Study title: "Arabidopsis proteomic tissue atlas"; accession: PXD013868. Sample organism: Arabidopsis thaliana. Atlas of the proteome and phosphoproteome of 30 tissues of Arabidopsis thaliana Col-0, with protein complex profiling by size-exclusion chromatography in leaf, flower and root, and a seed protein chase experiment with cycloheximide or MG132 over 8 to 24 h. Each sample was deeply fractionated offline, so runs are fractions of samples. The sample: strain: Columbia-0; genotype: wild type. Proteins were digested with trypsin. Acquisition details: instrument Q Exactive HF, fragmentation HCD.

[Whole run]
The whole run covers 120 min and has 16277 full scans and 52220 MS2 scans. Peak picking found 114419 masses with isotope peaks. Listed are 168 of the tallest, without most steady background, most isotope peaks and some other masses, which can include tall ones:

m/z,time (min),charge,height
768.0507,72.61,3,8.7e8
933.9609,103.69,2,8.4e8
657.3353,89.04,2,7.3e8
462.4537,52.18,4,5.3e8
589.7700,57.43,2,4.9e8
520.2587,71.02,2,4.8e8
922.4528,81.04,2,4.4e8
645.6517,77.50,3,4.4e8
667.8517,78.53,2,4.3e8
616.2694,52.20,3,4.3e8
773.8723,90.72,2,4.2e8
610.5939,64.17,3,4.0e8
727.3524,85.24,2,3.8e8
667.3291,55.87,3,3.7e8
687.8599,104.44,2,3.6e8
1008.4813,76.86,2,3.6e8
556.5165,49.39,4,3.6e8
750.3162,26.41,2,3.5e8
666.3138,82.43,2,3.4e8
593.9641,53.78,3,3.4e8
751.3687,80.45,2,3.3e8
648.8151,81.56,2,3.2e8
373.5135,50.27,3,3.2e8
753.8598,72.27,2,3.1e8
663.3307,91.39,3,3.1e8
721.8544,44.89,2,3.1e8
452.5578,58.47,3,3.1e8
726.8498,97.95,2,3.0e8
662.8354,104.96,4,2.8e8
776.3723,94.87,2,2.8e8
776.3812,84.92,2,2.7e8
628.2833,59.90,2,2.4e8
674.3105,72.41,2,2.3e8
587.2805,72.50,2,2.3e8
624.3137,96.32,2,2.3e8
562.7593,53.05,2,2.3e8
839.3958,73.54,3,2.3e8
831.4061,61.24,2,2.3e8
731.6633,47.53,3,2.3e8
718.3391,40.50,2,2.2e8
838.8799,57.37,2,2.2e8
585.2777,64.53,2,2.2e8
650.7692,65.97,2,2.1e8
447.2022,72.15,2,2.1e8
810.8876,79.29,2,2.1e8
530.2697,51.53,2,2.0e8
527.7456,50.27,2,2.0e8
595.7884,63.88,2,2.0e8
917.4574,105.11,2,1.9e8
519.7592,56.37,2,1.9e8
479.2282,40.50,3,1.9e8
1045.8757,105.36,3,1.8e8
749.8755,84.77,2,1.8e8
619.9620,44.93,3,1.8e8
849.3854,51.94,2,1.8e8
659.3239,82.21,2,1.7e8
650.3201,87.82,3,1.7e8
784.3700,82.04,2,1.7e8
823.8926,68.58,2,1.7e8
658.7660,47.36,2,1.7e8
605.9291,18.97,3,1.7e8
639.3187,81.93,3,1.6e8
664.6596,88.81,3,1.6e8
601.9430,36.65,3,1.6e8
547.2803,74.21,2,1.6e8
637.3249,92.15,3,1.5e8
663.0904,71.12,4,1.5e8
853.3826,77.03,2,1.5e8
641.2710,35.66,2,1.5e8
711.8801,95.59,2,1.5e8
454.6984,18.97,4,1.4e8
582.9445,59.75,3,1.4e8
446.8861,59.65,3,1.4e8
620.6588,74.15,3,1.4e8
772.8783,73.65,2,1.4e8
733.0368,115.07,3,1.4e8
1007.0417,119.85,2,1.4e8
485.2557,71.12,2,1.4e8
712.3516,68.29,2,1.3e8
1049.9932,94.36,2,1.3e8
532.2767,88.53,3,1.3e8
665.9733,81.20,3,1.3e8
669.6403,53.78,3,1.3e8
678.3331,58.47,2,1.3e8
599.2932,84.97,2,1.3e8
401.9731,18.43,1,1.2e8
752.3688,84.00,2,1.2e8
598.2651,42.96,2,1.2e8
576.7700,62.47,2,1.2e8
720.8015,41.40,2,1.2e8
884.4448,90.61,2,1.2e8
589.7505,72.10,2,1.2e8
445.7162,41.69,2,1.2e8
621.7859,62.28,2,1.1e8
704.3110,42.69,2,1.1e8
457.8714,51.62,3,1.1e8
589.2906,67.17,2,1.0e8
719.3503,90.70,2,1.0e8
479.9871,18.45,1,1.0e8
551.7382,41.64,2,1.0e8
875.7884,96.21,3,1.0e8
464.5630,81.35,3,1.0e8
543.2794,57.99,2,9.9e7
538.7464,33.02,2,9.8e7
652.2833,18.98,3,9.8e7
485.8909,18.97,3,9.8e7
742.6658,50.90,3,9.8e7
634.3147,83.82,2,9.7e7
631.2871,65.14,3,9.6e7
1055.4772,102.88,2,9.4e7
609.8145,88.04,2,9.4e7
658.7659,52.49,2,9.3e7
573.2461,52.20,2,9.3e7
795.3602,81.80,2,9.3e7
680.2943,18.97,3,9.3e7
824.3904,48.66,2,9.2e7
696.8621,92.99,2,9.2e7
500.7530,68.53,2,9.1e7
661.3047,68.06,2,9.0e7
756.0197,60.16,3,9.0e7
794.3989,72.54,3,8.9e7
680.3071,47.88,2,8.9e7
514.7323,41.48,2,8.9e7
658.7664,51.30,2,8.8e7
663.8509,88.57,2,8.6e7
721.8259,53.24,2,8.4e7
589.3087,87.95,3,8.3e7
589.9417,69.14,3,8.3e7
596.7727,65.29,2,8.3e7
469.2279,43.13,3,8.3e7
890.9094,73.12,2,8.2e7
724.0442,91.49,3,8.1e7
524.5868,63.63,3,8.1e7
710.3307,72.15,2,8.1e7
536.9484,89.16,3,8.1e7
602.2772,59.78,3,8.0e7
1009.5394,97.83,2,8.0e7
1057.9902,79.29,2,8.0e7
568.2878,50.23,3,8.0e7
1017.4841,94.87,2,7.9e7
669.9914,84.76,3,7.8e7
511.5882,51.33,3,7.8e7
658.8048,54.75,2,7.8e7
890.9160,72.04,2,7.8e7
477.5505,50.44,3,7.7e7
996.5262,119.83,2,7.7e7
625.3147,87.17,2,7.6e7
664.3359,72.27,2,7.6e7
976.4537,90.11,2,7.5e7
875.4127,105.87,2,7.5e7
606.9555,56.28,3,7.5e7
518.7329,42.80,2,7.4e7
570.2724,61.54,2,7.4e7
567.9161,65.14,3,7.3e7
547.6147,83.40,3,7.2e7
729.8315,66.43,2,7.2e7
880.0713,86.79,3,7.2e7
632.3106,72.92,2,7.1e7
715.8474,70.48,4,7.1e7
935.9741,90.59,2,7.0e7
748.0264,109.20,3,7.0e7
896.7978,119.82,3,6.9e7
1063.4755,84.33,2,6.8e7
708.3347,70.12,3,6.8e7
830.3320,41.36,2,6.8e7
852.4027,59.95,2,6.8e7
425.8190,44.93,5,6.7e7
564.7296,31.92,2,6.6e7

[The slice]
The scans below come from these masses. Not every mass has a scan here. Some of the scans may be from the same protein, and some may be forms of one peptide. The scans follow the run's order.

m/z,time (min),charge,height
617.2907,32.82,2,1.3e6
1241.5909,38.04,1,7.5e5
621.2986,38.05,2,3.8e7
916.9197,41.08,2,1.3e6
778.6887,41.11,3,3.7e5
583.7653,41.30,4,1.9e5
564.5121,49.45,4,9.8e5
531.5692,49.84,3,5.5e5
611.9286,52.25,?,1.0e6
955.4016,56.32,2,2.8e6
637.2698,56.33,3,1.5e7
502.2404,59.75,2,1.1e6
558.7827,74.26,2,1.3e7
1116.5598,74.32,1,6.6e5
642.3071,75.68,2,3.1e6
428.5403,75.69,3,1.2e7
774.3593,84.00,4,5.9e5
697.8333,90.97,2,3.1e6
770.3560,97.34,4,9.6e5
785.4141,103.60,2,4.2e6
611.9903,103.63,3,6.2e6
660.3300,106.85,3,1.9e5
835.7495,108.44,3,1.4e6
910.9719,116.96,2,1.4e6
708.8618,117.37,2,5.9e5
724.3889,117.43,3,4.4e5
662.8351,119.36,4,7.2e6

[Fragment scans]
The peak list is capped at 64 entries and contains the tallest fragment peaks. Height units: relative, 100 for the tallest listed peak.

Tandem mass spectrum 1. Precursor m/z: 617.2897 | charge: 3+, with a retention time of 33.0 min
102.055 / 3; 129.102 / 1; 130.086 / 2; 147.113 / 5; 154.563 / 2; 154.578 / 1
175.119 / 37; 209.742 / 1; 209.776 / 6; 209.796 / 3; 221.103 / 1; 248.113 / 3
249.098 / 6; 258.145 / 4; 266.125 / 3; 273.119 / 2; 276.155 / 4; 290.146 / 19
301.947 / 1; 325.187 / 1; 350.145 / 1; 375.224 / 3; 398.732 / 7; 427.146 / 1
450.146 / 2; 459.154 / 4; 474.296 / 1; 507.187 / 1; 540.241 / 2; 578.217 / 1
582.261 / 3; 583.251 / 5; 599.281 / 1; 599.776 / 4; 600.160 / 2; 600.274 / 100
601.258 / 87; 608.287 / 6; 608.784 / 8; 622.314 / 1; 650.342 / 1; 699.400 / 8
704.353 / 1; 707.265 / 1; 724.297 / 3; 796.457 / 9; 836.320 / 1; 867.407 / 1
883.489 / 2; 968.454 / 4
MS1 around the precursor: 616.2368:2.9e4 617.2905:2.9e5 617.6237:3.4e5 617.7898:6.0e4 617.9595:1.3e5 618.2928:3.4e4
Ion assignments: 102.06 -> imm. E; 129.10 -> y1-H2O; 130.09 -> y1-NH3; 147.11 -> y1; 248.11 -> b2-H2O; 249.10 -> b2-NH3; 258.15 -> y2-H2O; 266.13 -> b2; 276.16 -> y2; 375.22 -> y3; 398.73 -> y7(2+); 474.30 -> y4; 507.19 -> b4-NH3; 578.22 -> b5-NH3; 699.40 -> y6; 707.27 -> b6-NH3; 724.30 -> b6; 796.46 -> y7; 883.49 -> y8
Candidate: QHEEAEENSPPQVVEK
Probability: 99%
Protein: Kinesin-like protein KIN-14G (KIN14G, O81635)

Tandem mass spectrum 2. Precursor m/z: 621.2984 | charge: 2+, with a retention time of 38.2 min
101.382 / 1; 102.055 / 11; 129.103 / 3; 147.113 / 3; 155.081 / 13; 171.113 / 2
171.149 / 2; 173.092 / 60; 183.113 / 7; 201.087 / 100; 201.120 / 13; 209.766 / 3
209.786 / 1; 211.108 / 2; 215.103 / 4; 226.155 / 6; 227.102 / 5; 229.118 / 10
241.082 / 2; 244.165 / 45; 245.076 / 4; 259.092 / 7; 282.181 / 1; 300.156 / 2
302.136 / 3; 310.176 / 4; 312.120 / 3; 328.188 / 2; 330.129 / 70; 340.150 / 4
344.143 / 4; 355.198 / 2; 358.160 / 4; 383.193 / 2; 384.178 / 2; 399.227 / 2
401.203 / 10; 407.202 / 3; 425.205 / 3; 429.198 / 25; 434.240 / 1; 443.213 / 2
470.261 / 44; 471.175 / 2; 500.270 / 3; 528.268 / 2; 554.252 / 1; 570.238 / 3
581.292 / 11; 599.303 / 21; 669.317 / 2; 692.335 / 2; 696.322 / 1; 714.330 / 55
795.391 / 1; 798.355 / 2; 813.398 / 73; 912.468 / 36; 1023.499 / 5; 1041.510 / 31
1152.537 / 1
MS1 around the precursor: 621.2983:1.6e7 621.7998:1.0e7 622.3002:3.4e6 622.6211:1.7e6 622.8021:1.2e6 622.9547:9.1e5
Ion assignments: 102.06 -> imm. E; 129.10 -> y1-H2O; 147.11 -> y1; 173.09 -> a2; 201.09 -> b2; 211.11 -> internal-EV-H2O; 215.10 -> internal-VD; 226.16 -> y2-H2O; 227.10 -> internal-EP; 229.12 -> internal-EV; 241.08 -> internal-EE-H2O; 244.17 -> y2; 245.08 -> internal-DE; 259.09 -> internal-EE; 300.16 -> y5(2+); 302.14 -> a3; 310.18 -> internal-EVV-H2O; 312.12 -> b3-H2O; 328.19 -> internal-EVV; 330.13 -> b3; 340.15 -> internal-EEV-H2O; 344.14 -> internal-VDE; 355.20 -> y3-H2O; 358.16 -> internal-EEV; 401.20 -> a4; 407.20 -> y7(2+); 429.20 -> b4; 443.21 -> internal-EVVD; 470.26 -> y4; 471.18 -> internal-DEPE; 500.27 -> a5; 528.27 -> b5; 581.29 -> y5-H2O; 599.30 -> y5; 696.32 -> y6-H2O; 714.33 -> y6; 795.39 -> y7-H2O; 813.40 -> y7; 912.47 -> y8; 1023.50 -> y9-H2O; 1041.51 -> y9; 1152.54 -> y10-H2O
Candidate: AEEVVDEPEPK
Probability: 99%
Protein: hypothetical protein (At2g21270, A0A5S9WZU6)

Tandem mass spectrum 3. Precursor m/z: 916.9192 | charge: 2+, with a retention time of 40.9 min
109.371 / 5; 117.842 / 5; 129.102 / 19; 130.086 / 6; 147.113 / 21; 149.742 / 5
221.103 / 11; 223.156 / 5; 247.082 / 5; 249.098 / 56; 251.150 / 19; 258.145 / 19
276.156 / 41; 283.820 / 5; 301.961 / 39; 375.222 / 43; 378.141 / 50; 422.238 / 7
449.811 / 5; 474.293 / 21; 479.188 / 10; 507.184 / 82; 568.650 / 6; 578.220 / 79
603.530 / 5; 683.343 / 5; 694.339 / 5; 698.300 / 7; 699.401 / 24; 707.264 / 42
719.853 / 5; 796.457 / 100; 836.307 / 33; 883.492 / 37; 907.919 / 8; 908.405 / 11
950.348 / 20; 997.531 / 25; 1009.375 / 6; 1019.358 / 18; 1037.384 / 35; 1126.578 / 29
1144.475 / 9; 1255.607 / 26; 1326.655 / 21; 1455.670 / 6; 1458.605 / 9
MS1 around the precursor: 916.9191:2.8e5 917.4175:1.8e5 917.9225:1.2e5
Compared with scan 1, the neutral mass is about 17.02 Da lighter. The peaks in common include that scan's y1, y2, y3, y4, y6, y7 and y8. Moved by the same mass: scan 1's b2 to 249.10, b6 to 707.26.
Ion assignments: 129.10 -> y1-H2O; 130.09 -> y1-NH3; 147.11 -> y1; 221.10 -> a2; 249.10 -> b2; 258.15 -> y2-H2O; 276.16 -> y2; 375.22 -> y3; 378.14 -> b3; 422.24 -> internal-PPQV; 474.29 -> y4; 479.19 -> a4; 507.18 -> b4; 578.22 -> b5; 699.40 -> y6; 707.26 -> b6; 796.46 -> y7; 836.31 -> b7; 883.49 -> y8; 907.92 -> precursor-H2O(2+); 908.41 -> precursor-NH3(2+); 950.35 -> b8; 997.53 -> y9; 1037.38 -> b9; 1126.58 -> y10; 1255.61 -> y11; 1326.66 -> y12; 1458.61 -> b13
Candidate: [Gln->pyro-Glu]-QHEEAEENSPPQVVEK
Probability: 99%
Protein: Kinesin-like protein KIN-14G (KIN14G, O81635)

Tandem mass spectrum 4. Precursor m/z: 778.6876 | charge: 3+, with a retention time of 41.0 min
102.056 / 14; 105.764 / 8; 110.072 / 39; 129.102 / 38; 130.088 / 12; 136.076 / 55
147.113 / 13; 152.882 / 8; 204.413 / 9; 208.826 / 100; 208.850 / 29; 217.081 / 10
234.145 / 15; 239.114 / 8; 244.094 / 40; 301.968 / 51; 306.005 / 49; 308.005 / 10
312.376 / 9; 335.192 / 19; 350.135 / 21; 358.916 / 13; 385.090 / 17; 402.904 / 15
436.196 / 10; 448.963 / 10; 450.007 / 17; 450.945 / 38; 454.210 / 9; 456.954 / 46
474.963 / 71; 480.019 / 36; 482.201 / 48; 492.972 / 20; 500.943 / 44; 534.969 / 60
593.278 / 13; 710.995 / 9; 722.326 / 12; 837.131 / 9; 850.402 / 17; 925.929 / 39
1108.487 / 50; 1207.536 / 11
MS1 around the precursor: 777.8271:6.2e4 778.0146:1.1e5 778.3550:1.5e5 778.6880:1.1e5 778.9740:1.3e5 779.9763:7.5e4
Ion assignments: 102.06 -> imm. E; 110.07 -> imm. H; 129.10 -> y1-H2O; 130.09 -> y1-NH3; 147.11 -> y1; 234.15 -> y2; 244.09 -> b2; 335.19 -> y3; 482.20 -> b4; 593.28 -> y5; 722.33 -> y6; 925.93 -> y17(2+); 1207.54 -> b12-NH3
Candidate: DQTHPSSSIAAEEEKEEETSK with an M+2 precursor
Probability: 90%
Protein: T1B9.12 protein (T1B9.12, Q9SFV1)

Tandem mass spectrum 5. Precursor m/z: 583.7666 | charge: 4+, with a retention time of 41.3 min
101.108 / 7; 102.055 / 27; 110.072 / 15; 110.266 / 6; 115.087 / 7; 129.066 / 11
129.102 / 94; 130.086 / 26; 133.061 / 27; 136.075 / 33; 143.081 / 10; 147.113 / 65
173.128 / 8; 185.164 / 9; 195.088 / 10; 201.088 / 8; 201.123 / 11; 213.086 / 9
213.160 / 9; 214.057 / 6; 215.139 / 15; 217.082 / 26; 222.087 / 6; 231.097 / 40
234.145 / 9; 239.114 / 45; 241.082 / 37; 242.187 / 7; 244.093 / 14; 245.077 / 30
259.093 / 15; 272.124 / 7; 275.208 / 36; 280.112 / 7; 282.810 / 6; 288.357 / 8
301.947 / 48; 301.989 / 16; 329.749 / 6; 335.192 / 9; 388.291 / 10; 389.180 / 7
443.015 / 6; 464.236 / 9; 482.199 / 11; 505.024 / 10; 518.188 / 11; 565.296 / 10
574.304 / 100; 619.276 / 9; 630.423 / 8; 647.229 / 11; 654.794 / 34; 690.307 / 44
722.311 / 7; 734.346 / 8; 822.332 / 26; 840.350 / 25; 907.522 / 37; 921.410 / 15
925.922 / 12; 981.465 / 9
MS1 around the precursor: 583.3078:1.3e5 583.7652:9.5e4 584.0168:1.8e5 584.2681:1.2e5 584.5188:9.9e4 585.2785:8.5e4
Ion assignments: 101.11 -> imm. K; 102.06 -> imm. E; 110.07 -> imm. H; 129.10 -> y1-H2O; 130.09 -> y1-NH3; 147.11 -> y1; 234.15 -> y2; 244.09 -> b2; 272.12 -> internal-PSS; 335.19 -> y3; 464.24 -> y4; 482.20 -> b4; 619.28 -> y10(2+); 654.79 -> y11(2+); 690.31 -> y12(2+); 822.33 -> b8-H2O; 840.35 -> b8; 925.92 -> y17(2+)
Candidate: DQTHPSSSIAAEEEKEEETSK
Probability: 99%
Protein: T1B9.12 protein (T1B9.12, Q9SFV1)

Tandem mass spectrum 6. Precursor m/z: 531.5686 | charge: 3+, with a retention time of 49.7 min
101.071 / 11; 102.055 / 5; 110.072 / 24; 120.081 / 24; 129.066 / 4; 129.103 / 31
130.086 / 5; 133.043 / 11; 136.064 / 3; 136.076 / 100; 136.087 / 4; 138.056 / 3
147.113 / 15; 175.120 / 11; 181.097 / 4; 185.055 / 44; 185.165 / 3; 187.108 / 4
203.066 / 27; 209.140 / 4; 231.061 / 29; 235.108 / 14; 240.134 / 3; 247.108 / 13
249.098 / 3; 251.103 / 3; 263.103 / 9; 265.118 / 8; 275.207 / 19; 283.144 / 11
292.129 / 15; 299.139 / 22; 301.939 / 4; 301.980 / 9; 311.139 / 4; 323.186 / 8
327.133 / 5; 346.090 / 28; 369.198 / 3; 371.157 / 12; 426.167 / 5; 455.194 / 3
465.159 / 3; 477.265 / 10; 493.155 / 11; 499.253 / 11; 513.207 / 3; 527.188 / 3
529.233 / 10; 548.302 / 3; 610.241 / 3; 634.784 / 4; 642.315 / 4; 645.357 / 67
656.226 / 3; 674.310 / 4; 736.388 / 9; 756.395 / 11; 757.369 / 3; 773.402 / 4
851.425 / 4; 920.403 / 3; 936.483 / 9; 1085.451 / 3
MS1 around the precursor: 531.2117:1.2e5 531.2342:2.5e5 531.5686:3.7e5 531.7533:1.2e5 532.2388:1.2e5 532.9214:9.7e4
Ion assignments: 101.07 -> imm. Q; 120.08 -> imm. F; 129.10 -> y1-H2O; 130.09 -> y1-NH3; 136.08 -> imm. Y; 147.11 -> y1; 187.11 -> y3-NH3(2+); 203.07 -> a2; 231.06 -> b2; 235.11 -> internal-DF-CO; 263.10 -> internal-DF; 275.21 -> y2; 283.14 -> internal-FY-CO; 292.13 -> internal-YQ; 299.14 -> internal-YY-CO; 311.14 -> internal-FY; 323.19 -> y6(2+); 327.13 -> internal-YY; 346.09 -> b3; 371.16 -> internal-PASD; 426.17 -> internal-DFY; 455.19 -> internal-YYQ; 465.16 -> a4; 477.27 -> y4; 493.16 -> b4; 499.25 -> internal-PASDK; 548.30 -> y5; 645.36 -> y6; 656.23 -> b5; 756.40 -> y7-NH3; 773.40 -> y7; 936.48 -> y8
Candidate: DDDFYYQPASDKK with an M+1 precursor
Probability: 99%
Protein: ADP-ribosylation factor GTPase-activating protein AGD7 (AGD7, O80925)

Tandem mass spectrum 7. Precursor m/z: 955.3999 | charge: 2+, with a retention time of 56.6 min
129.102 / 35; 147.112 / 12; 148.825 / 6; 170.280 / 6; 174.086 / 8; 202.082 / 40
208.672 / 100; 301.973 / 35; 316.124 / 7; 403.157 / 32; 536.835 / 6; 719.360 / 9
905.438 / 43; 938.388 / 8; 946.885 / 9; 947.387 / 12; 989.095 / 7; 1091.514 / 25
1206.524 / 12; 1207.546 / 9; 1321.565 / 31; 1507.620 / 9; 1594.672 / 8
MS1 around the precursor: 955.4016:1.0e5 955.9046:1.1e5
Ion assignments: 129.10 -> y1-H2O; 147.11 -> y1; 174.09 -> a2; 202.08 -> b2; 316.12 -> b3; 403.16 -> b4; 719.36 -> y6; 905.44 -> y8; 946.89 -> precursor-NH3(2+); 947.39 -> precursor-NH3(2+) 13C; 1091.51 -> y9; 1206.52 -> y10; 1321.57 -> y11; 1507.62 -> y12; 1594.67 -> y13
Candidate: NSNSWDDWGEENNSKK
Probability: 99%
Protein: ADP-ribosylation factor GTPase-activating protein AGD7 (AGD7, O80925)

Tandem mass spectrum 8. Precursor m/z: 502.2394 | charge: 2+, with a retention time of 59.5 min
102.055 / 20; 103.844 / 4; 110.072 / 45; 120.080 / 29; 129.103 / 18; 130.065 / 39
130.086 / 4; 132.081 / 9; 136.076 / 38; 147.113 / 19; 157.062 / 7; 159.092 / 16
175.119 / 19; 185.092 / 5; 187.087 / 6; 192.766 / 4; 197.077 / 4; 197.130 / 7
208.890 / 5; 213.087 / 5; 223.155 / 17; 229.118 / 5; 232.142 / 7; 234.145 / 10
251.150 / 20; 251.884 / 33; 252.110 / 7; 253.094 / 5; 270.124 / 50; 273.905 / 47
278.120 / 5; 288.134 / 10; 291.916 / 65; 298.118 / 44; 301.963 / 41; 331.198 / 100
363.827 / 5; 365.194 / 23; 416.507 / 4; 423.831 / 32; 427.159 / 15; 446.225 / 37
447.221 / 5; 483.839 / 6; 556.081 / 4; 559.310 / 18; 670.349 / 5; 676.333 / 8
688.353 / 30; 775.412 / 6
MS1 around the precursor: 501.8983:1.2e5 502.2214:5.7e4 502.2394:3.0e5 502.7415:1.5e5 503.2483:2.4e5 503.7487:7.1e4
Ion assignments: 102.06 -> a1; 129.10 -> y1-H2O; 130.09 -> y1-NH3; 147.11 -> y1; 159.09 -> imm. W; 234.15 -> y2; 288.13 -> a2; 298.12 -> b2-H2O; 331.20 -> y3; 427.16 -> b3-H2O; 446.23 -> y4; 559.31 -> y5; 688.35 -> y6
Candidate: EWEIDPSK
Probability: 99%
Protein: Serine/threonine-protein kinase 52 (CBC2, Q9FGB1) (or a close relative)

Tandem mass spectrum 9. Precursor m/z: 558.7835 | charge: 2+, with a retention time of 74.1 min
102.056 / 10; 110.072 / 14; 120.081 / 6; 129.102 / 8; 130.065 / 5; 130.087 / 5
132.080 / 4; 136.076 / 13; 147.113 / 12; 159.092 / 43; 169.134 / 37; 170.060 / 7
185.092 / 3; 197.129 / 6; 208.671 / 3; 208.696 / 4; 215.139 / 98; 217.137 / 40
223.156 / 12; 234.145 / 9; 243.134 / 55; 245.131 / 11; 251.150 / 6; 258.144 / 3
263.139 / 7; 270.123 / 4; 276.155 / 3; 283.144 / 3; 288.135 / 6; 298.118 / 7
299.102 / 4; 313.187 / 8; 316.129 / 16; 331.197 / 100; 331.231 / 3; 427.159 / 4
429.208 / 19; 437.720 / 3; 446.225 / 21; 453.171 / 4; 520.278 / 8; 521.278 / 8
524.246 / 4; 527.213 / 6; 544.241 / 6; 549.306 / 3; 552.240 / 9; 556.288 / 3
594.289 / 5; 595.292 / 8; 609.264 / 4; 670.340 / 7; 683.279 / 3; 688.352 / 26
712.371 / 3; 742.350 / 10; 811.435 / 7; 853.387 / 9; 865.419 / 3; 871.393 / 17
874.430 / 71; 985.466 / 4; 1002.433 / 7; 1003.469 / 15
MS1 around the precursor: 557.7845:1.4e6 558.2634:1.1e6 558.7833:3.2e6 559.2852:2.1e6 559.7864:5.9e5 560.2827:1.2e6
Against scan 8, this peptide measures about 113.09 Da heavier. Recurring here: that scan's y1, y2, y3, y4 and y6.
Ion assignments: 102.06 -> imm. E; 129.10 -> y1-H2O; 130.09 -> y1-NH3; 147.11 -> y1; 159.09 -> imm. W; 185.09 -> internal-PS; 215.14 -> a2; 234.15 -> y2; 243.13 -> b2; 288.14 -> internal-EW-CO; 298.12 -> internal-EW-H2O; 313.19 -> y3-H2O; 316.13 -> internal-EW; 331.20 -> y3; 437.72 -> y7(2+); 446.23 -> y4; 544.24 -> internal-WEID; 670.34 -> y6-H2O; 688.35 -> y6; 874.43 -> y7; 985.47 -> y8-H2O; 1003.47 -> y8
Candidate: LEWEIDPSK
Probability: 99%
Protein: Serine/threonine-protein kinase 52 (CBC2, Q9FGB1)

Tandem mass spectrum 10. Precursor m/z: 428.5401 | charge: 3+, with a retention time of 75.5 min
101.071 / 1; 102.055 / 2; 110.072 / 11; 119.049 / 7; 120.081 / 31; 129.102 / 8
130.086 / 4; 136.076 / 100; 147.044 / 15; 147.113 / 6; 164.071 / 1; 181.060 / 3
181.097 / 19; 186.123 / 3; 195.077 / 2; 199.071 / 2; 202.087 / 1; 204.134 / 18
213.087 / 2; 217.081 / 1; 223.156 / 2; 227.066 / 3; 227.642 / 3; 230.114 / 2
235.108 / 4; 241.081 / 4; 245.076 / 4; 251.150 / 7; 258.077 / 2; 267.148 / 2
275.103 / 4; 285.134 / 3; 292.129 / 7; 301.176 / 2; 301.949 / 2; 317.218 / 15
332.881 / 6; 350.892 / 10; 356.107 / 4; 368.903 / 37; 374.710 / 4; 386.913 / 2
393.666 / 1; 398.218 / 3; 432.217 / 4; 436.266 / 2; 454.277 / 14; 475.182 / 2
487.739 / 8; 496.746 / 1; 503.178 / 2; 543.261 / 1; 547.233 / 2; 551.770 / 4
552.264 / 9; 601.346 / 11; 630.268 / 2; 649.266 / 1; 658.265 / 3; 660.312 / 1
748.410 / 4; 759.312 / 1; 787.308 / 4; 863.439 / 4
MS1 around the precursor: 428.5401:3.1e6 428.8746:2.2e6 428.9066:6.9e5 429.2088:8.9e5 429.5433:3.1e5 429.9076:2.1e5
Ion assignments: 101.07 -> imm. Q; 102.06 -> imm. E; 110.07 -> imm. H; 120.08 -> imm. F; 129.10 -> y1-H2O; 130.09 -> y1-NH3; 136.08 -> imm. Y; 147.11 -> y1; 186.12 -> y2-H2O; 204.13 -> y2; 217.08 -> internal-ED-CO; 223.16 -> internal-HL-CO; 227.07 -> internal-ED-H2O; 227.64 -> y4(2+); 245.08 -> internal-ED; 251.15 -> internal-HL; 275.10 -> b2-NH3; 285.13 -> internal-FH; 292.13 -> b2; 301.18 -> y5(2+); 317.22 -> y3; 374.71 -> y6(2+); 398.22 -> internal-FHL; 436.27 -> y4-H2O; 454.28 -> y4; 487.74 -> y8-H2O(2+); 496.75 -> y8(2+); 547.23 -> internal-DFFH; 551.77 -> y9-H2O(2+); 552.26 -> y9-NH3(2+); 601.35 -> y5; 748.41 -> y6; 863.44 -> y7
Candidate: YQEDFFHLGK
Probability: 99%
Protein: Kinesin-like protein KIN-14G (KIN14G, O81635)

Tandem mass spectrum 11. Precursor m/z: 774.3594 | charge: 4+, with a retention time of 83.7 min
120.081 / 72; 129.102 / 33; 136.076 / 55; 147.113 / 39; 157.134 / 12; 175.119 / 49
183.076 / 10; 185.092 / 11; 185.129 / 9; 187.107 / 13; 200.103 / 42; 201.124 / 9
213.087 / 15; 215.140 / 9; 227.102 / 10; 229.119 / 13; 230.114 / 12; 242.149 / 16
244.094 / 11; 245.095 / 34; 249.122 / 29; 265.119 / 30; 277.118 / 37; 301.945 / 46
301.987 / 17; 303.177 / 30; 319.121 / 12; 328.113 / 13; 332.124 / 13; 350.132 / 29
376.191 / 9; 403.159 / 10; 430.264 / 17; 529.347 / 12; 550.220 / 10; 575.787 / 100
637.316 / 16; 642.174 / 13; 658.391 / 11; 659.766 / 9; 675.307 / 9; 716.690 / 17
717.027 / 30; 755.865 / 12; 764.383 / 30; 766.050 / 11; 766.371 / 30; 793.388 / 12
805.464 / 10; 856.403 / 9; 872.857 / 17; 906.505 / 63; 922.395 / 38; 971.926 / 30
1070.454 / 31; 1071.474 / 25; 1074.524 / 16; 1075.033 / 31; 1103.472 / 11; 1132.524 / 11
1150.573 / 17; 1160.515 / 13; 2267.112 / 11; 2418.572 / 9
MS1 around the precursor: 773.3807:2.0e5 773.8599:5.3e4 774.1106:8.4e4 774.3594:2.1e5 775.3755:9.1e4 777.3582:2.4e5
Ion assignments: 129.10 -> y1-H2O; 147.11 -> y1; 319.12 -> a2; 575.79 -> y10(2+); 793.39 -> y7; 872.86 -> b14(2+); 922.40 -> b15(2+); 971.93 -> b16(2+); 1150.57 -> y10
Candidate: C[Carbamidomethyl]WDANPDKRPEMDEVVPM[Oxidation]LESIDTTK with an M+2 precursor
Probability: 60%
Other candidates: none of these - 40%
Protein: Serine/threonine-protein kinase 52 (CBC2, Q9FGB1), if the peptide is right

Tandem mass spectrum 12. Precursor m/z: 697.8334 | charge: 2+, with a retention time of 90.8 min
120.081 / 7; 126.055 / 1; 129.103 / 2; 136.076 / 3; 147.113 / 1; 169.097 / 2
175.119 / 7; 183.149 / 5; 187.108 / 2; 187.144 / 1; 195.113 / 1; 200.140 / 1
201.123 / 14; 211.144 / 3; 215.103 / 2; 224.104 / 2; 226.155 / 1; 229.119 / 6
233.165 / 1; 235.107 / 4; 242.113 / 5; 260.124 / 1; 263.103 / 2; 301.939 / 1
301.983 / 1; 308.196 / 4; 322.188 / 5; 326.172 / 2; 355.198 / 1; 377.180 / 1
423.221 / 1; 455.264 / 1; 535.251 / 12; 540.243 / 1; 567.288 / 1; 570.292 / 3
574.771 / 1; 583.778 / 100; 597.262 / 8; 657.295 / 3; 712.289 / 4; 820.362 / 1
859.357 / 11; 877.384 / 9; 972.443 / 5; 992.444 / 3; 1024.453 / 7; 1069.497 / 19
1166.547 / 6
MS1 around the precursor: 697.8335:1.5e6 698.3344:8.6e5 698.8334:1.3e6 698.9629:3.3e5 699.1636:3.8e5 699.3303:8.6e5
Ion assignments: 120.08 -> imm. F; 136.08 -> imm. Y; 175.12 -> y1; 183.15 -> internal-LP-CO; 195.11 -> internal-PP; 201.12 -> a2; 211.14 -> internal-LP; 229.12 -> b2; 235.11 -> internal-FD-CO; 263.10 -> internal-FD; 308.20 -> internal-LPP; 326.17 -> b3; 377.18 -> y3; 423.22 -> b4; 455.26 -> internal-PPIF; 535.25 -> y9(2+); 540.24 -> y4; 570.29 -> internal-PPIFD; 574.77 -> y10-H2O(2+); 583.78 -> y10(2+); 597.26 -> y5; 712.29 -> y6; 859.36 -> y7; 972.44 -> y8; 1069.50 -> y9; 1166.55 -> y10
Candidate: DLPPIFDGYSDR
Probability: 99%
Protein: hypothetical protein (AT9943_LOCUS8077, A0A7G2EA57)
Another precursor seems to contribute: GTTLFGYGYDFR (2+, m/z 698.83): 260.12 -> b3; 322.19 -> y2; 657.30 -> y5; 820.36 -> y6; 877.38 -> y7; 1024.45 -> y8

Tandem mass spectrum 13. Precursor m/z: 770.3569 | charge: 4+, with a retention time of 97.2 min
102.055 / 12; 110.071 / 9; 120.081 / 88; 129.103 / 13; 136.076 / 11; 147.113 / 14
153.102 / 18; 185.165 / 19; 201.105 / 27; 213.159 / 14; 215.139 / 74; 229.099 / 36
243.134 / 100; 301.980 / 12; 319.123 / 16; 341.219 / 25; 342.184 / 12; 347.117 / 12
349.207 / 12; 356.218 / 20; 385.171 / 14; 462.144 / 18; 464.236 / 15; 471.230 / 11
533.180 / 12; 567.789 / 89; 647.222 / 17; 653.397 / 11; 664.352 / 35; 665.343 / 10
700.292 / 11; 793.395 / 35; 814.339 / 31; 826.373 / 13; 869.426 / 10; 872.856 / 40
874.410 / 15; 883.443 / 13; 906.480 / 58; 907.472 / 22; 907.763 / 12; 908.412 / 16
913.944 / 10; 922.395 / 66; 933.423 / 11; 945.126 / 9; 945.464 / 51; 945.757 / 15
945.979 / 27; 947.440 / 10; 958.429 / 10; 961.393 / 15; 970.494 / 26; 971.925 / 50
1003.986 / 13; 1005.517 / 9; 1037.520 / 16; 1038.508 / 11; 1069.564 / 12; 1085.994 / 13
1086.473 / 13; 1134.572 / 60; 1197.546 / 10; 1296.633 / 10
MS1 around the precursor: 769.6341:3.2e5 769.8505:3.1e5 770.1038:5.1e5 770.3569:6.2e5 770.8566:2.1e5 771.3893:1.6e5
Ion assignments: 102.06 -> imm. E; 129.10 -> y1-H2O; 147.11 -> y1; 319.12 -> a2; 342.18 -> internal-PML; 347.12 -> b2; 349.21 -> y3; 462.14 -> b3; 464.24 -> y4; 471.23 -> internal-PMLE; 533.18 -> b4; 567.79 -> y10(2+); 647.22 -> b5; 664.35 -> y6; 793.40 -> y7; 872.86 -> b14(2+); 906.48 -> y8; 922.40 -> b15(2+); 971.93 -> b16(2+); 1037.52 -> y9; 1134.57 -> y10
Candidate: C[Carbamidomethyl]WDANPDKRPEMDEVVPMLESIDTTK with an M+2 precursor
Probability: 99%
Protein: Serine/threonine-protein kinase 52 (CBC2, Q9FGB1)

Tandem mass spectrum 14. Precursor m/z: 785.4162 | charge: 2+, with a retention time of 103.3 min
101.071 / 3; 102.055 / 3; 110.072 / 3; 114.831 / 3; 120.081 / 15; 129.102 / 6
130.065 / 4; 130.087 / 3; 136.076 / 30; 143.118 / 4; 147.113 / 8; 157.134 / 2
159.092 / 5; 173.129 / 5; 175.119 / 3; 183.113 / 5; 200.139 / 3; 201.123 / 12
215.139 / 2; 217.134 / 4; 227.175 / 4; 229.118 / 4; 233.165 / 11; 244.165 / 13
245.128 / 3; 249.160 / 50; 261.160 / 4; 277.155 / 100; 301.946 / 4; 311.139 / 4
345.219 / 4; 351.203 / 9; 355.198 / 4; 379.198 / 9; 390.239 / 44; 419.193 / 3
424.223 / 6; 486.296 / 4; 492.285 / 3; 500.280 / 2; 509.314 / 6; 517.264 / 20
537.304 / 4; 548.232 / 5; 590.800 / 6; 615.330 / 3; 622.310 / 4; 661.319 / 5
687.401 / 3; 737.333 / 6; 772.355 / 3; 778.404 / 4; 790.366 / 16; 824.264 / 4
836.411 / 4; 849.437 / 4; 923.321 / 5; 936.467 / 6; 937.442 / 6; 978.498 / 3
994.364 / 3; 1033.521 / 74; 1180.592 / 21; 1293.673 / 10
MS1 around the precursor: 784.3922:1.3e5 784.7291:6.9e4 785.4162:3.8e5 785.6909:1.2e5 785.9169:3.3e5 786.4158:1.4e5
Ion assignments: 102.06 -> imm. E; 120.08 -> imm. F; 129.10 -> y1-H2O; 130.09 -> y1-NH3; 136.08 -> imm. Y; 147.11 -> y1; 217.13 -> internal-FP-CO; 227.18 -> internal-LL; 233.17 -> internal-LF-CO; 244.17 -> y2; 245.13 -> internal-FP; 249.16 -> a2; 261.16 -> internal-LF; 277.16 -> b2; 355.20 -> y3-H2O; 390.24 -> b3; 419.19 -> internal-PSAY; 486.30 -> y4; 509.31 -> a4; 517.26 -> y9(2+); 537.30 -> b4; 548.23 -> internal-PSAYE; 590.80 -> y10(2+); 615.33 -> y5; 661.32 -> internal-PSAYEL; 778.40 -> y6; 849.44 -> y7; 936.47 -> y8; 1033.52 -> y9; 1180.59 -> y10; 1293.67 -> y11
Candidate: YLLFPSAYELEPK
Probability: 99%
Protein: hypothetical protein (AT9943_LOCUS8077, A0A7G2EA57)

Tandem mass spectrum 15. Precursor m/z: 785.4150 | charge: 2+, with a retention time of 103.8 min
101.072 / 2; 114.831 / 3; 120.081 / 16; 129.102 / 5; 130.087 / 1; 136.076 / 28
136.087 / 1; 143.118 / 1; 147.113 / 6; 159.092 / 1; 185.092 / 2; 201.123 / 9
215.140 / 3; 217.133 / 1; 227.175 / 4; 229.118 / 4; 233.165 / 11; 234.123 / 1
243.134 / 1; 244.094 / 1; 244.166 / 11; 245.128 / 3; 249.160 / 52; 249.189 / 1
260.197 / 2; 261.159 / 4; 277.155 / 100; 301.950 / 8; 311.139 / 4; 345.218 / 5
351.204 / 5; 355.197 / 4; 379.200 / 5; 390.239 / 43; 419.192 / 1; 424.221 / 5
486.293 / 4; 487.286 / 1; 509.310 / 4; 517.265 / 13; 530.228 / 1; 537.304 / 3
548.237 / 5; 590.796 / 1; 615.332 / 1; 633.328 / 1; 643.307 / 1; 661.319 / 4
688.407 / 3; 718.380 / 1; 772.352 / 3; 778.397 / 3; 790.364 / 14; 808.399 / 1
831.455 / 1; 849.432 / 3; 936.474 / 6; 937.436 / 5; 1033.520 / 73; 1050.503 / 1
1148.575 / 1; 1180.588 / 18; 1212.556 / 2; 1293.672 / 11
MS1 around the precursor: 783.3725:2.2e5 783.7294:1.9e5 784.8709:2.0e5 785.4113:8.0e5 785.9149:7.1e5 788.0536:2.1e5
Same precursor as scan 14. The peaks in common include scan 14's y6, y7, y8, y9, y9(2+), y10, y10(2+) and y11.
Ion assignments: 120.08 -> imm. F; 129.10 -> y1-H2O; 130.09 -> y1-NH3; 136.08 -> imm. Y; 147.11 -> y1; 185.09 -> internal-PS; 215.14 -> internal-EL-CO; 217.13 -> internal-FP-CO; 227.18 -> internal-LL; 233.17 -> internal-LF-CO; 243.13 -> internal-EL; 244.17 -> y2; 245.13 -> internal-FP; 249.16 -> a2; 261.16 -> internal-LF; 277.16 -> b2; 355.20 -> y3-H2O; 390.24 -> b3; 419.19 -> internal-PSAY; 486.29 -> y4; 509.31 -> a4; 517.27 -> y9(2+); 537.30 -> b4; 548.24 -> internal-PSAYE; 590.80 -> y10(2+); 615.33 -> y5; 661.32 -> internal-PSAYEL; 778.40 -> y6; 849.43 -> y7; 936.47 -> y8; 1033.52 -> y9; 1180.59 -> y10; 1293.67 -> y11
Candidate: YLLFPSAYELEPK
Probability: 99%
Protein: hypothetical protein (AT9943_LOCUS8077, A0A7G2EA57)

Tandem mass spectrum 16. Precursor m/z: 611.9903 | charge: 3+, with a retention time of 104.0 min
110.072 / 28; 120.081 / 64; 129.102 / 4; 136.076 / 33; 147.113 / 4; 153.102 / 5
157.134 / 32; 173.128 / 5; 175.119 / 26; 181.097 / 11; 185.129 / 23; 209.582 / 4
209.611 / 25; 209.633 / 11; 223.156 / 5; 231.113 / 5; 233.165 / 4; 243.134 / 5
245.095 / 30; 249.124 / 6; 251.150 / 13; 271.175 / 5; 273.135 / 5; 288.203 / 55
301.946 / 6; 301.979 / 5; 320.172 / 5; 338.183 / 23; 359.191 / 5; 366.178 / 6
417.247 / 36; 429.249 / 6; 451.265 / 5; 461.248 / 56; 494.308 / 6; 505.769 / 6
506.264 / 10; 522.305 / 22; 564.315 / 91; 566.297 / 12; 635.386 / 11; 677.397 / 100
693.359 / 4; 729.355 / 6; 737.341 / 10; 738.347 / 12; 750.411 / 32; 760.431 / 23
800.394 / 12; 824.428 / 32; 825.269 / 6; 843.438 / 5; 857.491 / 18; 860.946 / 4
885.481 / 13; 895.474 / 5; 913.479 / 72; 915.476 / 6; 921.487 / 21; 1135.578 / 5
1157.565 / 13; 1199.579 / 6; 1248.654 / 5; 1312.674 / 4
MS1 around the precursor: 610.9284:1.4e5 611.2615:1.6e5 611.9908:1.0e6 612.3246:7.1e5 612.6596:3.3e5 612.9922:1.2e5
Ion assignments: 110.07 -> imm. H; 120.08 -> imm. F; 136.08 -> imm. Y; 157.13 -> a2; 175.12 -> y1; 185.13 -> b2; 223.16 -> internal-LH-CO; 243.13 -> internal-EL; 245.10 -> internal-PM[Oxidation]; 251.15 -> internal-LH; 271.18 -> y2-NH3; 288.20 -> y2; 320.17 -> internal-SLH-H2O; 338.18 -> internal-SLH; 366.18 -> internal-HID; 417.25 -> y3; 429.25 -> y7-CH4SO(2+); 451.27 -> internal-SLHI; 461.25 -> y7(2+); 494.31 -> a5; 505.77 -> b9(2+); 522.31 -> b5; 564.32 -> y4; 635.39 -> b6; 677.40 -> y5; 750.41 -> b7; 760.43 -> y6-CH4SO; 824.43 -> y6; 857.49 -> y7-CH4SO; 860.95 -> y14(2+); 885.48 -> a8; 895.47 -> b8-H2O; 913.48 -> b8; 921.49 -> y7; 1135.58 -> y9-CH4SO; 1157.57 -> b10; 1199.58 -> y9; 1312.67 -> y10
Candidate: LASLHIDYPM[Oxidation]LFELR
Probability: 99%
Protein: hypothetical protein (At2g21270, A0A5S9WZU6)

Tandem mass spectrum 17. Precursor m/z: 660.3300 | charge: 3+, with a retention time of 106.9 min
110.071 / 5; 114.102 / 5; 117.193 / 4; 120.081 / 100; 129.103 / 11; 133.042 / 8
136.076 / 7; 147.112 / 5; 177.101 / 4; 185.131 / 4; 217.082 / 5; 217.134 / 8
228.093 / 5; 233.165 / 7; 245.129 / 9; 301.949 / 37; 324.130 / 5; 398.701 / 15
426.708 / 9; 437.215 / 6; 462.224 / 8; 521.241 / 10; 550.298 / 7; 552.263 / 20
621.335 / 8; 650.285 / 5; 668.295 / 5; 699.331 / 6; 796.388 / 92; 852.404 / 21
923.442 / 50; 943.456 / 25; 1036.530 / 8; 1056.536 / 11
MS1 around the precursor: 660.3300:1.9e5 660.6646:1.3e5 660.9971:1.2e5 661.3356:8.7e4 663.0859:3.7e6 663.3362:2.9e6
Ion assignments: 110.07 -> imm. H; 120.08 -> imm. F; 129.10 -> y1-H2O; 133.04 -> imm. C(cam); 147.11 -> y1; 185.13 -> internal-IA; 217.13 -> internal-FP-CO; 245.13 -> internal-FP; 324.13 -> b3; 398.70 -> y6(2+); 426.71 -> b8(2+); 437.22 -> b4; 462.22 -> b9(2+); 521.24 -> internal-PFFE; 550.30 -> b5; 552.26 -> y4; 621.34 -> b6; 650.29 -> internal-PFFEE; 699.33 -> y5; 796.39 -> y6; 852.40 -> b8; 923.44 -> b9; 943.46 -> y7; 1036.53 -> b10; 1056.54 -> y8
Candidate: EGHIIAC[Carbamidomethyl]AALFPFFEEK
Probability: 99%
Protein: Probable amino-acid acetyltransferase NAGS1, chloroplastic (NAGS1, Q84JF4)

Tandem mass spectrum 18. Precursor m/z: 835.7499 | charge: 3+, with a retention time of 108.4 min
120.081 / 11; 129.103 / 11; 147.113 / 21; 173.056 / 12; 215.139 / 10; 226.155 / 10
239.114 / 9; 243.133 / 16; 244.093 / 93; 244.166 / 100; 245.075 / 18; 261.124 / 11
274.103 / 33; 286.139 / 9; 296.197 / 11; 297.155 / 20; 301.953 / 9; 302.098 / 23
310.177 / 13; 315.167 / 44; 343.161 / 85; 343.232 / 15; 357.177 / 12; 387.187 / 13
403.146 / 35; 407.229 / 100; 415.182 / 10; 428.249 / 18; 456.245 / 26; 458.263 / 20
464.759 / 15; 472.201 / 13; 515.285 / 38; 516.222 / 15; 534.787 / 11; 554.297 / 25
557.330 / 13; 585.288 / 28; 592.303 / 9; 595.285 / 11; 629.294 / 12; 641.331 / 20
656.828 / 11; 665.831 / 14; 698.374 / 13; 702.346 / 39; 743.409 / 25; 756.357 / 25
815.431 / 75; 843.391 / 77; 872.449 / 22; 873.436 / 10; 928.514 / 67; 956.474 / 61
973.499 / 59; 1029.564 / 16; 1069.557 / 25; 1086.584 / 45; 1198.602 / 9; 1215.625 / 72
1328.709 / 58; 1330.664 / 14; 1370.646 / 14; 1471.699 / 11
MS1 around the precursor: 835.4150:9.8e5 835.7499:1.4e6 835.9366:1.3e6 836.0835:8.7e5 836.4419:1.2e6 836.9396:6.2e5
Ion assignments: 120.08 -> imm. F; 129.10 -> y1-H2O; 147.11 -> y1; 274.10 -> internal-TGD; 302.10 -> internal-GDE; 310.18 -> y2; 357.18 -> internal-QDL; 387.19 -> internal-LTGD; 403.15 -> internal-TGDE; 407.23 -> y3; 415.18 -> internal-GDEL; 554.30 -> y4; 641.33 -> y5; 756.36 -> y6; 843.39 -> y7; 956.47 -> y8; 1069.56 -> y9; 1198.60 -> y10; 1370.65 -> y12; 1471.70 -> y13
Candidate: [Acetyl]-M[Oxidation]LVYQDLLTGDELLSDSFPYK
Probability: 80%
Other candidates: [Acetyl]-M[Oxidation]LVYQDILTGDELLSDSFPYK - 5%
The I/L forms fit the peaks equally well.
Protein: Translationally-controlled tumor protein 1 (TCTP1, P31265) (or a close relative)
Another precursor seems to contribute: GDAVIEITEWVDVPK (2+, m/z 835.94): 173.06 -> b2; 244.09 -> b3; 244.17 -> y2; 343.16 -> b4; 343.23 -> y3; 456.25 -> b5; 458.26 -> y4; 557.33 -> y5; 585.29 -> b6; 698.37 -> b7; 743.41 -> y6; 872.45 -> y7; 973.50 -> y8; 1086.58 -> y9; 1215.63 -> y10; 1328.71 -> y11

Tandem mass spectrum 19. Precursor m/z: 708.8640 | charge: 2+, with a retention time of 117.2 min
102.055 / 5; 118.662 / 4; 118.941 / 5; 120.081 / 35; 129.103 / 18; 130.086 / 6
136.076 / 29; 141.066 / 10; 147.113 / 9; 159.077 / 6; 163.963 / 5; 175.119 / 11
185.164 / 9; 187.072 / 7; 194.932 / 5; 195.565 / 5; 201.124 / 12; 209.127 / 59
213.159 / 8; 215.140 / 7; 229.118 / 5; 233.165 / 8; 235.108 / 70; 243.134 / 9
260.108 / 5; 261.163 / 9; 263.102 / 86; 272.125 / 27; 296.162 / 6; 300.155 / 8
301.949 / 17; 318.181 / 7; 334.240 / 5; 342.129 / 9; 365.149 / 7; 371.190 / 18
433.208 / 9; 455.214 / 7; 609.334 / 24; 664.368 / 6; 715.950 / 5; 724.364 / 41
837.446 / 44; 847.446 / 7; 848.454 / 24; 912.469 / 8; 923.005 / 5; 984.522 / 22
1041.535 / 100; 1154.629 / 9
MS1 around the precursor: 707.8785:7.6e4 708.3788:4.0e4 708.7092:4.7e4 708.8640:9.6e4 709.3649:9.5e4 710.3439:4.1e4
Ion assignments: 120.08 -> imm. F; 136.08 -> imm. Y; 159.08 -> internal-DA-CO; 175.12 -> y1; 187.07 -> internal-DA; 201.12 -> internal-ID-CO; 229.12 -> internal-ID; 235.11 -> a2; 263.10 -> b2; 300.16 -> internal-IDA; 318.18 -> internal-FIG; 433.21 -> b4; 609.33 -> y5; 724.36 -> y6; 837.45 -> y7; 984.52 -> y8; 1041.54 -> y9; 1154.63 -> y10
Candidate: DFIGFIDAVYTR
Probability: 99%
Protein: hypothetical protein (AT9943_LOCUS8077, A0A7G2EA57)

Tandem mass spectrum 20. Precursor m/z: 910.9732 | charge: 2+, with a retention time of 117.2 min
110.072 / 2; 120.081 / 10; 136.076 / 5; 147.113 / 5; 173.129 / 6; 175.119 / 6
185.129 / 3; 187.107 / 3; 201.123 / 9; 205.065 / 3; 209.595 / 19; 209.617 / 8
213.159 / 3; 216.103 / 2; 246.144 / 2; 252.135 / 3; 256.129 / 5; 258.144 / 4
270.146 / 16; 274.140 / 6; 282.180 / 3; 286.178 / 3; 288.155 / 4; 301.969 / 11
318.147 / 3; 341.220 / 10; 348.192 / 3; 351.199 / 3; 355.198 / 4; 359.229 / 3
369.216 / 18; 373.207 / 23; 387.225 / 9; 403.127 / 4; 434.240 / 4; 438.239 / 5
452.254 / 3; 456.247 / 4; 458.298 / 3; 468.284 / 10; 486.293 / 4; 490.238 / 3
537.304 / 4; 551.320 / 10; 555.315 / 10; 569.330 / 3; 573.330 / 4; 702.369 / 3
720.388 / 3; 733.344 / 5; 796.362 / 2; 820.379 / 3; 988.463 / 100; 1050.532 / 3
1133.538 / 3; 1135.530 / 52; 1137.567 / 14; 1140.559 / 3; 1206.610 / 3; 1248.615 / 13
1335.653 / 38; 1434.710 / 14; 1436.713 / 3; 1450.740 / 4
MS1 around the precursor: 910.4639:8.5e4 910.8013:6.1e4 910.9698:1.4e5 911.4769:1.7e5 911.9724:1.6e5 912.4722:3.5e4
Ion assignments: 120.08 -> imm. F; 173.13 -> a2; 175.12 -> y1; 187.11 -> internal-SV; 201.12 -> b2; 256.13 -> internal-PSA; 270.15 -> b3-H2O; 274.14 -> internal-SSV; 286.18 -> internal-SVV; 288.16 -> b3; 348.19 -> internal-SLF; 359.23 -> a4; 369.22 -> b4-H2O; 373.21 -> internal-SSVV; 387.23 -> b4; 458.30 -> a5; 468.28 -> b5-H2O; 486.29 -> b5; 490.24 -> y3; 555.32 -> b6-H2O; 573.33 -> b6; 733.34 -> y5; 988.46 -> y8; 1135.53 -> y9; 1248.62 -> y10; 1335.65 -> y11; 1434.71 -> y12
Candidate: ISSVVSLFPSAGWWER
Probability: 99%
Protein: NADH dehydrogenase [ubiquinone] iron-sulfur protein 3 (NAD9, Q95748)

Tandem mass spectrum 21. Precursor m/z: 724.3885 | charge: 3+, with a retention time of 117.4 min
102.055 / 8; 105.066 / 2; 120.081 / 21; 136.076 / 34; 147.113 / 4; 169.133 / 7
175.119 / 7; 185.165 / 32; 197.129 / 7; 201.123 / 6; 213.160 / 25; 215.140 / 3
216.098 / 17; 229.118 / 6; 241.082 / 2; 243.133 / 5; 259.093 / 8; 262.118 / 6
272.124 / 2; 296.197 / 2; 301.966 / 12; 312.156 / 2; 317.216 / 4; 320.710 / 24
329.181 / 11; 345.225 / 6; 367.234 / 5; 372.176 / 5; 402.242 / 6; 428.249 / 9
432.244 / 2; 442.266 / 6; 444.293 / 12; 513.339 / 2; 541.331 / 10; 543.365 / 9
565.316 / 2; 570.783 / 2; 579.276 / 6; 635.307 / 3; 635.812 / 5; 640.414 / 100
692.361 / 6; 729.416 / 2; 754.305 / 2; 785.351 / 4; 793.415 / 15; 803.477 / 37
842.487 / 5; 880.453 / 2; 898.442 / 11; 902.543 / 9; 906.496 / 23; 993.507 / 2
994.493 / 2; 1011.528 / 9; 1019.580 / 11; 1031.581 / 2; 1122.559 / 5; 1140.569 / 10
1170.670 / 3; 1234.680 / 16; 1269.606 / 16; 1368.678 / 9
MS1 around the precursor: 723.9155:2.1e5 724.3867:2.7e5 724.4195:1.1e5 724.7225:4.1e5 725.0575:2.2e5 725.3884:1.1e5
Ion assignments: 102.06 -> imm. E; 120.08 -> imm. F; 136.08 -> imm. Y; 169.13 -> internal-PV-CO; 175.12 -> y1; 197.13 -> internal-PV; 201.12 -> internal-DI-CO; 215.14 -> internal-LE-CO; 229.12 -> internal-DI; 241.08 -> internal-EE-H2O; 243.13 -> internal-LE; 259.09 -> internal-EE; 262.12 -> b2; 296.20 -> internal-PVV; 320.71 -> y6(2+); 345.23 -> y3; 367.23 -> internal-PVVA; 372.18 -> internal-LEE; 402.24 -> y7(2+); 444.29 -> y4; 543.37 -> y5; 570.78 -> b10(2+); 635.31 -> b11(2+); 640.41 -> y6; 785.35 -> b7; 803.48 -> y7; 898.44 -> b8; 902.54 -> y8; 993.51 -> b9-H2O; 994.49 -> b9-NH3; 1011.53 -> b9; 1031.58 -> y9; 1122.56 -> b10-H2O; 1140.57 -> b10; 1269.61 -> b11; 1368.68 -> b12
Candidate: FNSALHDILEEVYPVVAVR
Probability: 99%
Protein: Exportin-T (PSD, Q7PC79)

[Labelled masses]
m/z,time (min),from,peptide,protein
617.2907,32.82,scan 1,QHEEAEENSPPQVVEK,KIN14G
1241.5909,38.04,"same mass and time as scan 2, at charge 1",AEEVVDEPEPK,hypothetical protein (A0A5S9WZU6)
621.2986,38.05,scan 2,AEEVVDEPEPK,hypothetical protein (A0A5S9WZU6)
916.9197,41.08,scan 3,[Gln->pyro-Glu]-QHEEAEENSPPQVVEK,KIN14G
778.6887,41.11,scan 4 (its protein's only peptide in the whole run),DQTHPSSSIAAEEEKEEETSK with an M+2 precursor,T1B9.12 (rests on one peptide)
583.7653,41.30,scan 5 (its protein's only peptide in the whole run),DQTHPSSSIAAEEEKEEETSK,T1B9.12 (rests on one peptide)
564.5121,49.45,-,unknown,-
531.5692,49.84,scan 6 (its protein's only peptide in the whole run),DDDFYYQPASDKK with an M+1 precursor,AGD7 (rests on one peptide)
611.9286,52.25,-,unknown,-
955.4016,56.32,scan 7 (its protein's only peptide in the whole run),NSNSWDDWGEENNSKK,AGD7 (rests on one peptide)
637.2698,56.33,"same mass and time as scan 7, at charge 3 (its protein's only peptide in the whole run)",NSNSWDDWGEENNSKK,AGD7 (rests on one peptide)
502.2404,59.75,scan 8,EWEIDPSK,CBC2 (or a close relative)
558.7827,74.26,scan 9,LEWEIDPSK,CBC2
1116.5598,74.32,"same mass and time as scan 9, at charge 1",LEWEIDPSK,CBC2
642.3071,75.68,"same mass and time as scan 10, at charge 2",YQEDFFHLGK,KIN14G
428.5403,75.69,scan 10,YQEDFFHLGK,KIN14G
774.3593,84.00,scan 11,C[Carbamidomethyl]WDANPDKRPEMDEVVPM[Oxidation]LESIDTTK with an M+2 precursor (uncertain),"CBC2, if the peptide is right"
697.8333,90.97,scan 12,DLPPIFDGYSDR,hypothetical protein (A0A7G2EA57)
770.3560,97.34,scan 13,C[Carbamidomethyl]WDANPDKRPEMDEVVPMLESIDTTK with an M+2 precursor,CBC2
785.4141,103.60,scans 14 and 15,YLLFPSAYELEPK,hypothetical protein (A0A7G2EA57)
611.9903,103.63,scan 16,LASLHIDYPM[Oxidation]LFELR,hypothetical protein (A0A5S9WZU6)
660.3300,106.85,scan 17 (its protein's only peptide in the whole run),EGHIIAC[Carbamidomethyl]AALFPFFEEK,NAGS1 (rests on one peptide)
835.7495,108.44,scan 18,[Acetyl]-M[Oxidation]LVYQDLLTGDELLSDSFPYK (I or L uncertain),TCTP1 (or a close relative)
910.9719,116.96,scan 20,ISSVVSLFPSAGWWER,NAD9
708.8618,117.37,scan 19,DFIGFIDAVYTR,hypothetical protein (A0A7G2EA57)
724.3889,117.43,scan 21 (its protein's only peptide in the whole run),FNSALHDILEEVYPVVAVR,PSD (rests on one peptide)
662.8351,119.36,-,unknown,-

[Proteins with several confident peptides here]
- Scans 1, 3 and 10: 2 peptides of Kinesin-like protein KIN-14G (KIN14G, O81635). These scans cover residues 294-309 and 353-362 of its 987 residues.
- Scans 2 and 16: 2 peptides of hypothetical protein (At2g21270, A0A5S9WZU6). These scans cover residues 46-60 and 205-215 of its 319 residues.
- Scans 6 and 7: 2 peptides of ADP-ribosylation factor GTPase-activating protein AGD7 (AGD7, O80925). These scans cover residues 384-399 and 426-438 of its 456 residues.
- Scans 8, 9 and 13: 3 peptides of Serine/threonine-protein kinase 52 (CBC2, Q9FGB1). These scans cover residues 73-81 and 338-363 of its 385 residues. 1 of the peptides could also come from a close relative. Scan 11 may belong here too.
- Scans 12, 14, 15 and 19: 3 peptides of hypothetical protein (AT9943_LOCUS8077, A0A7G2EA57). These scans cover residues 83-94, 183-194 and 571-583 of its 714 residues.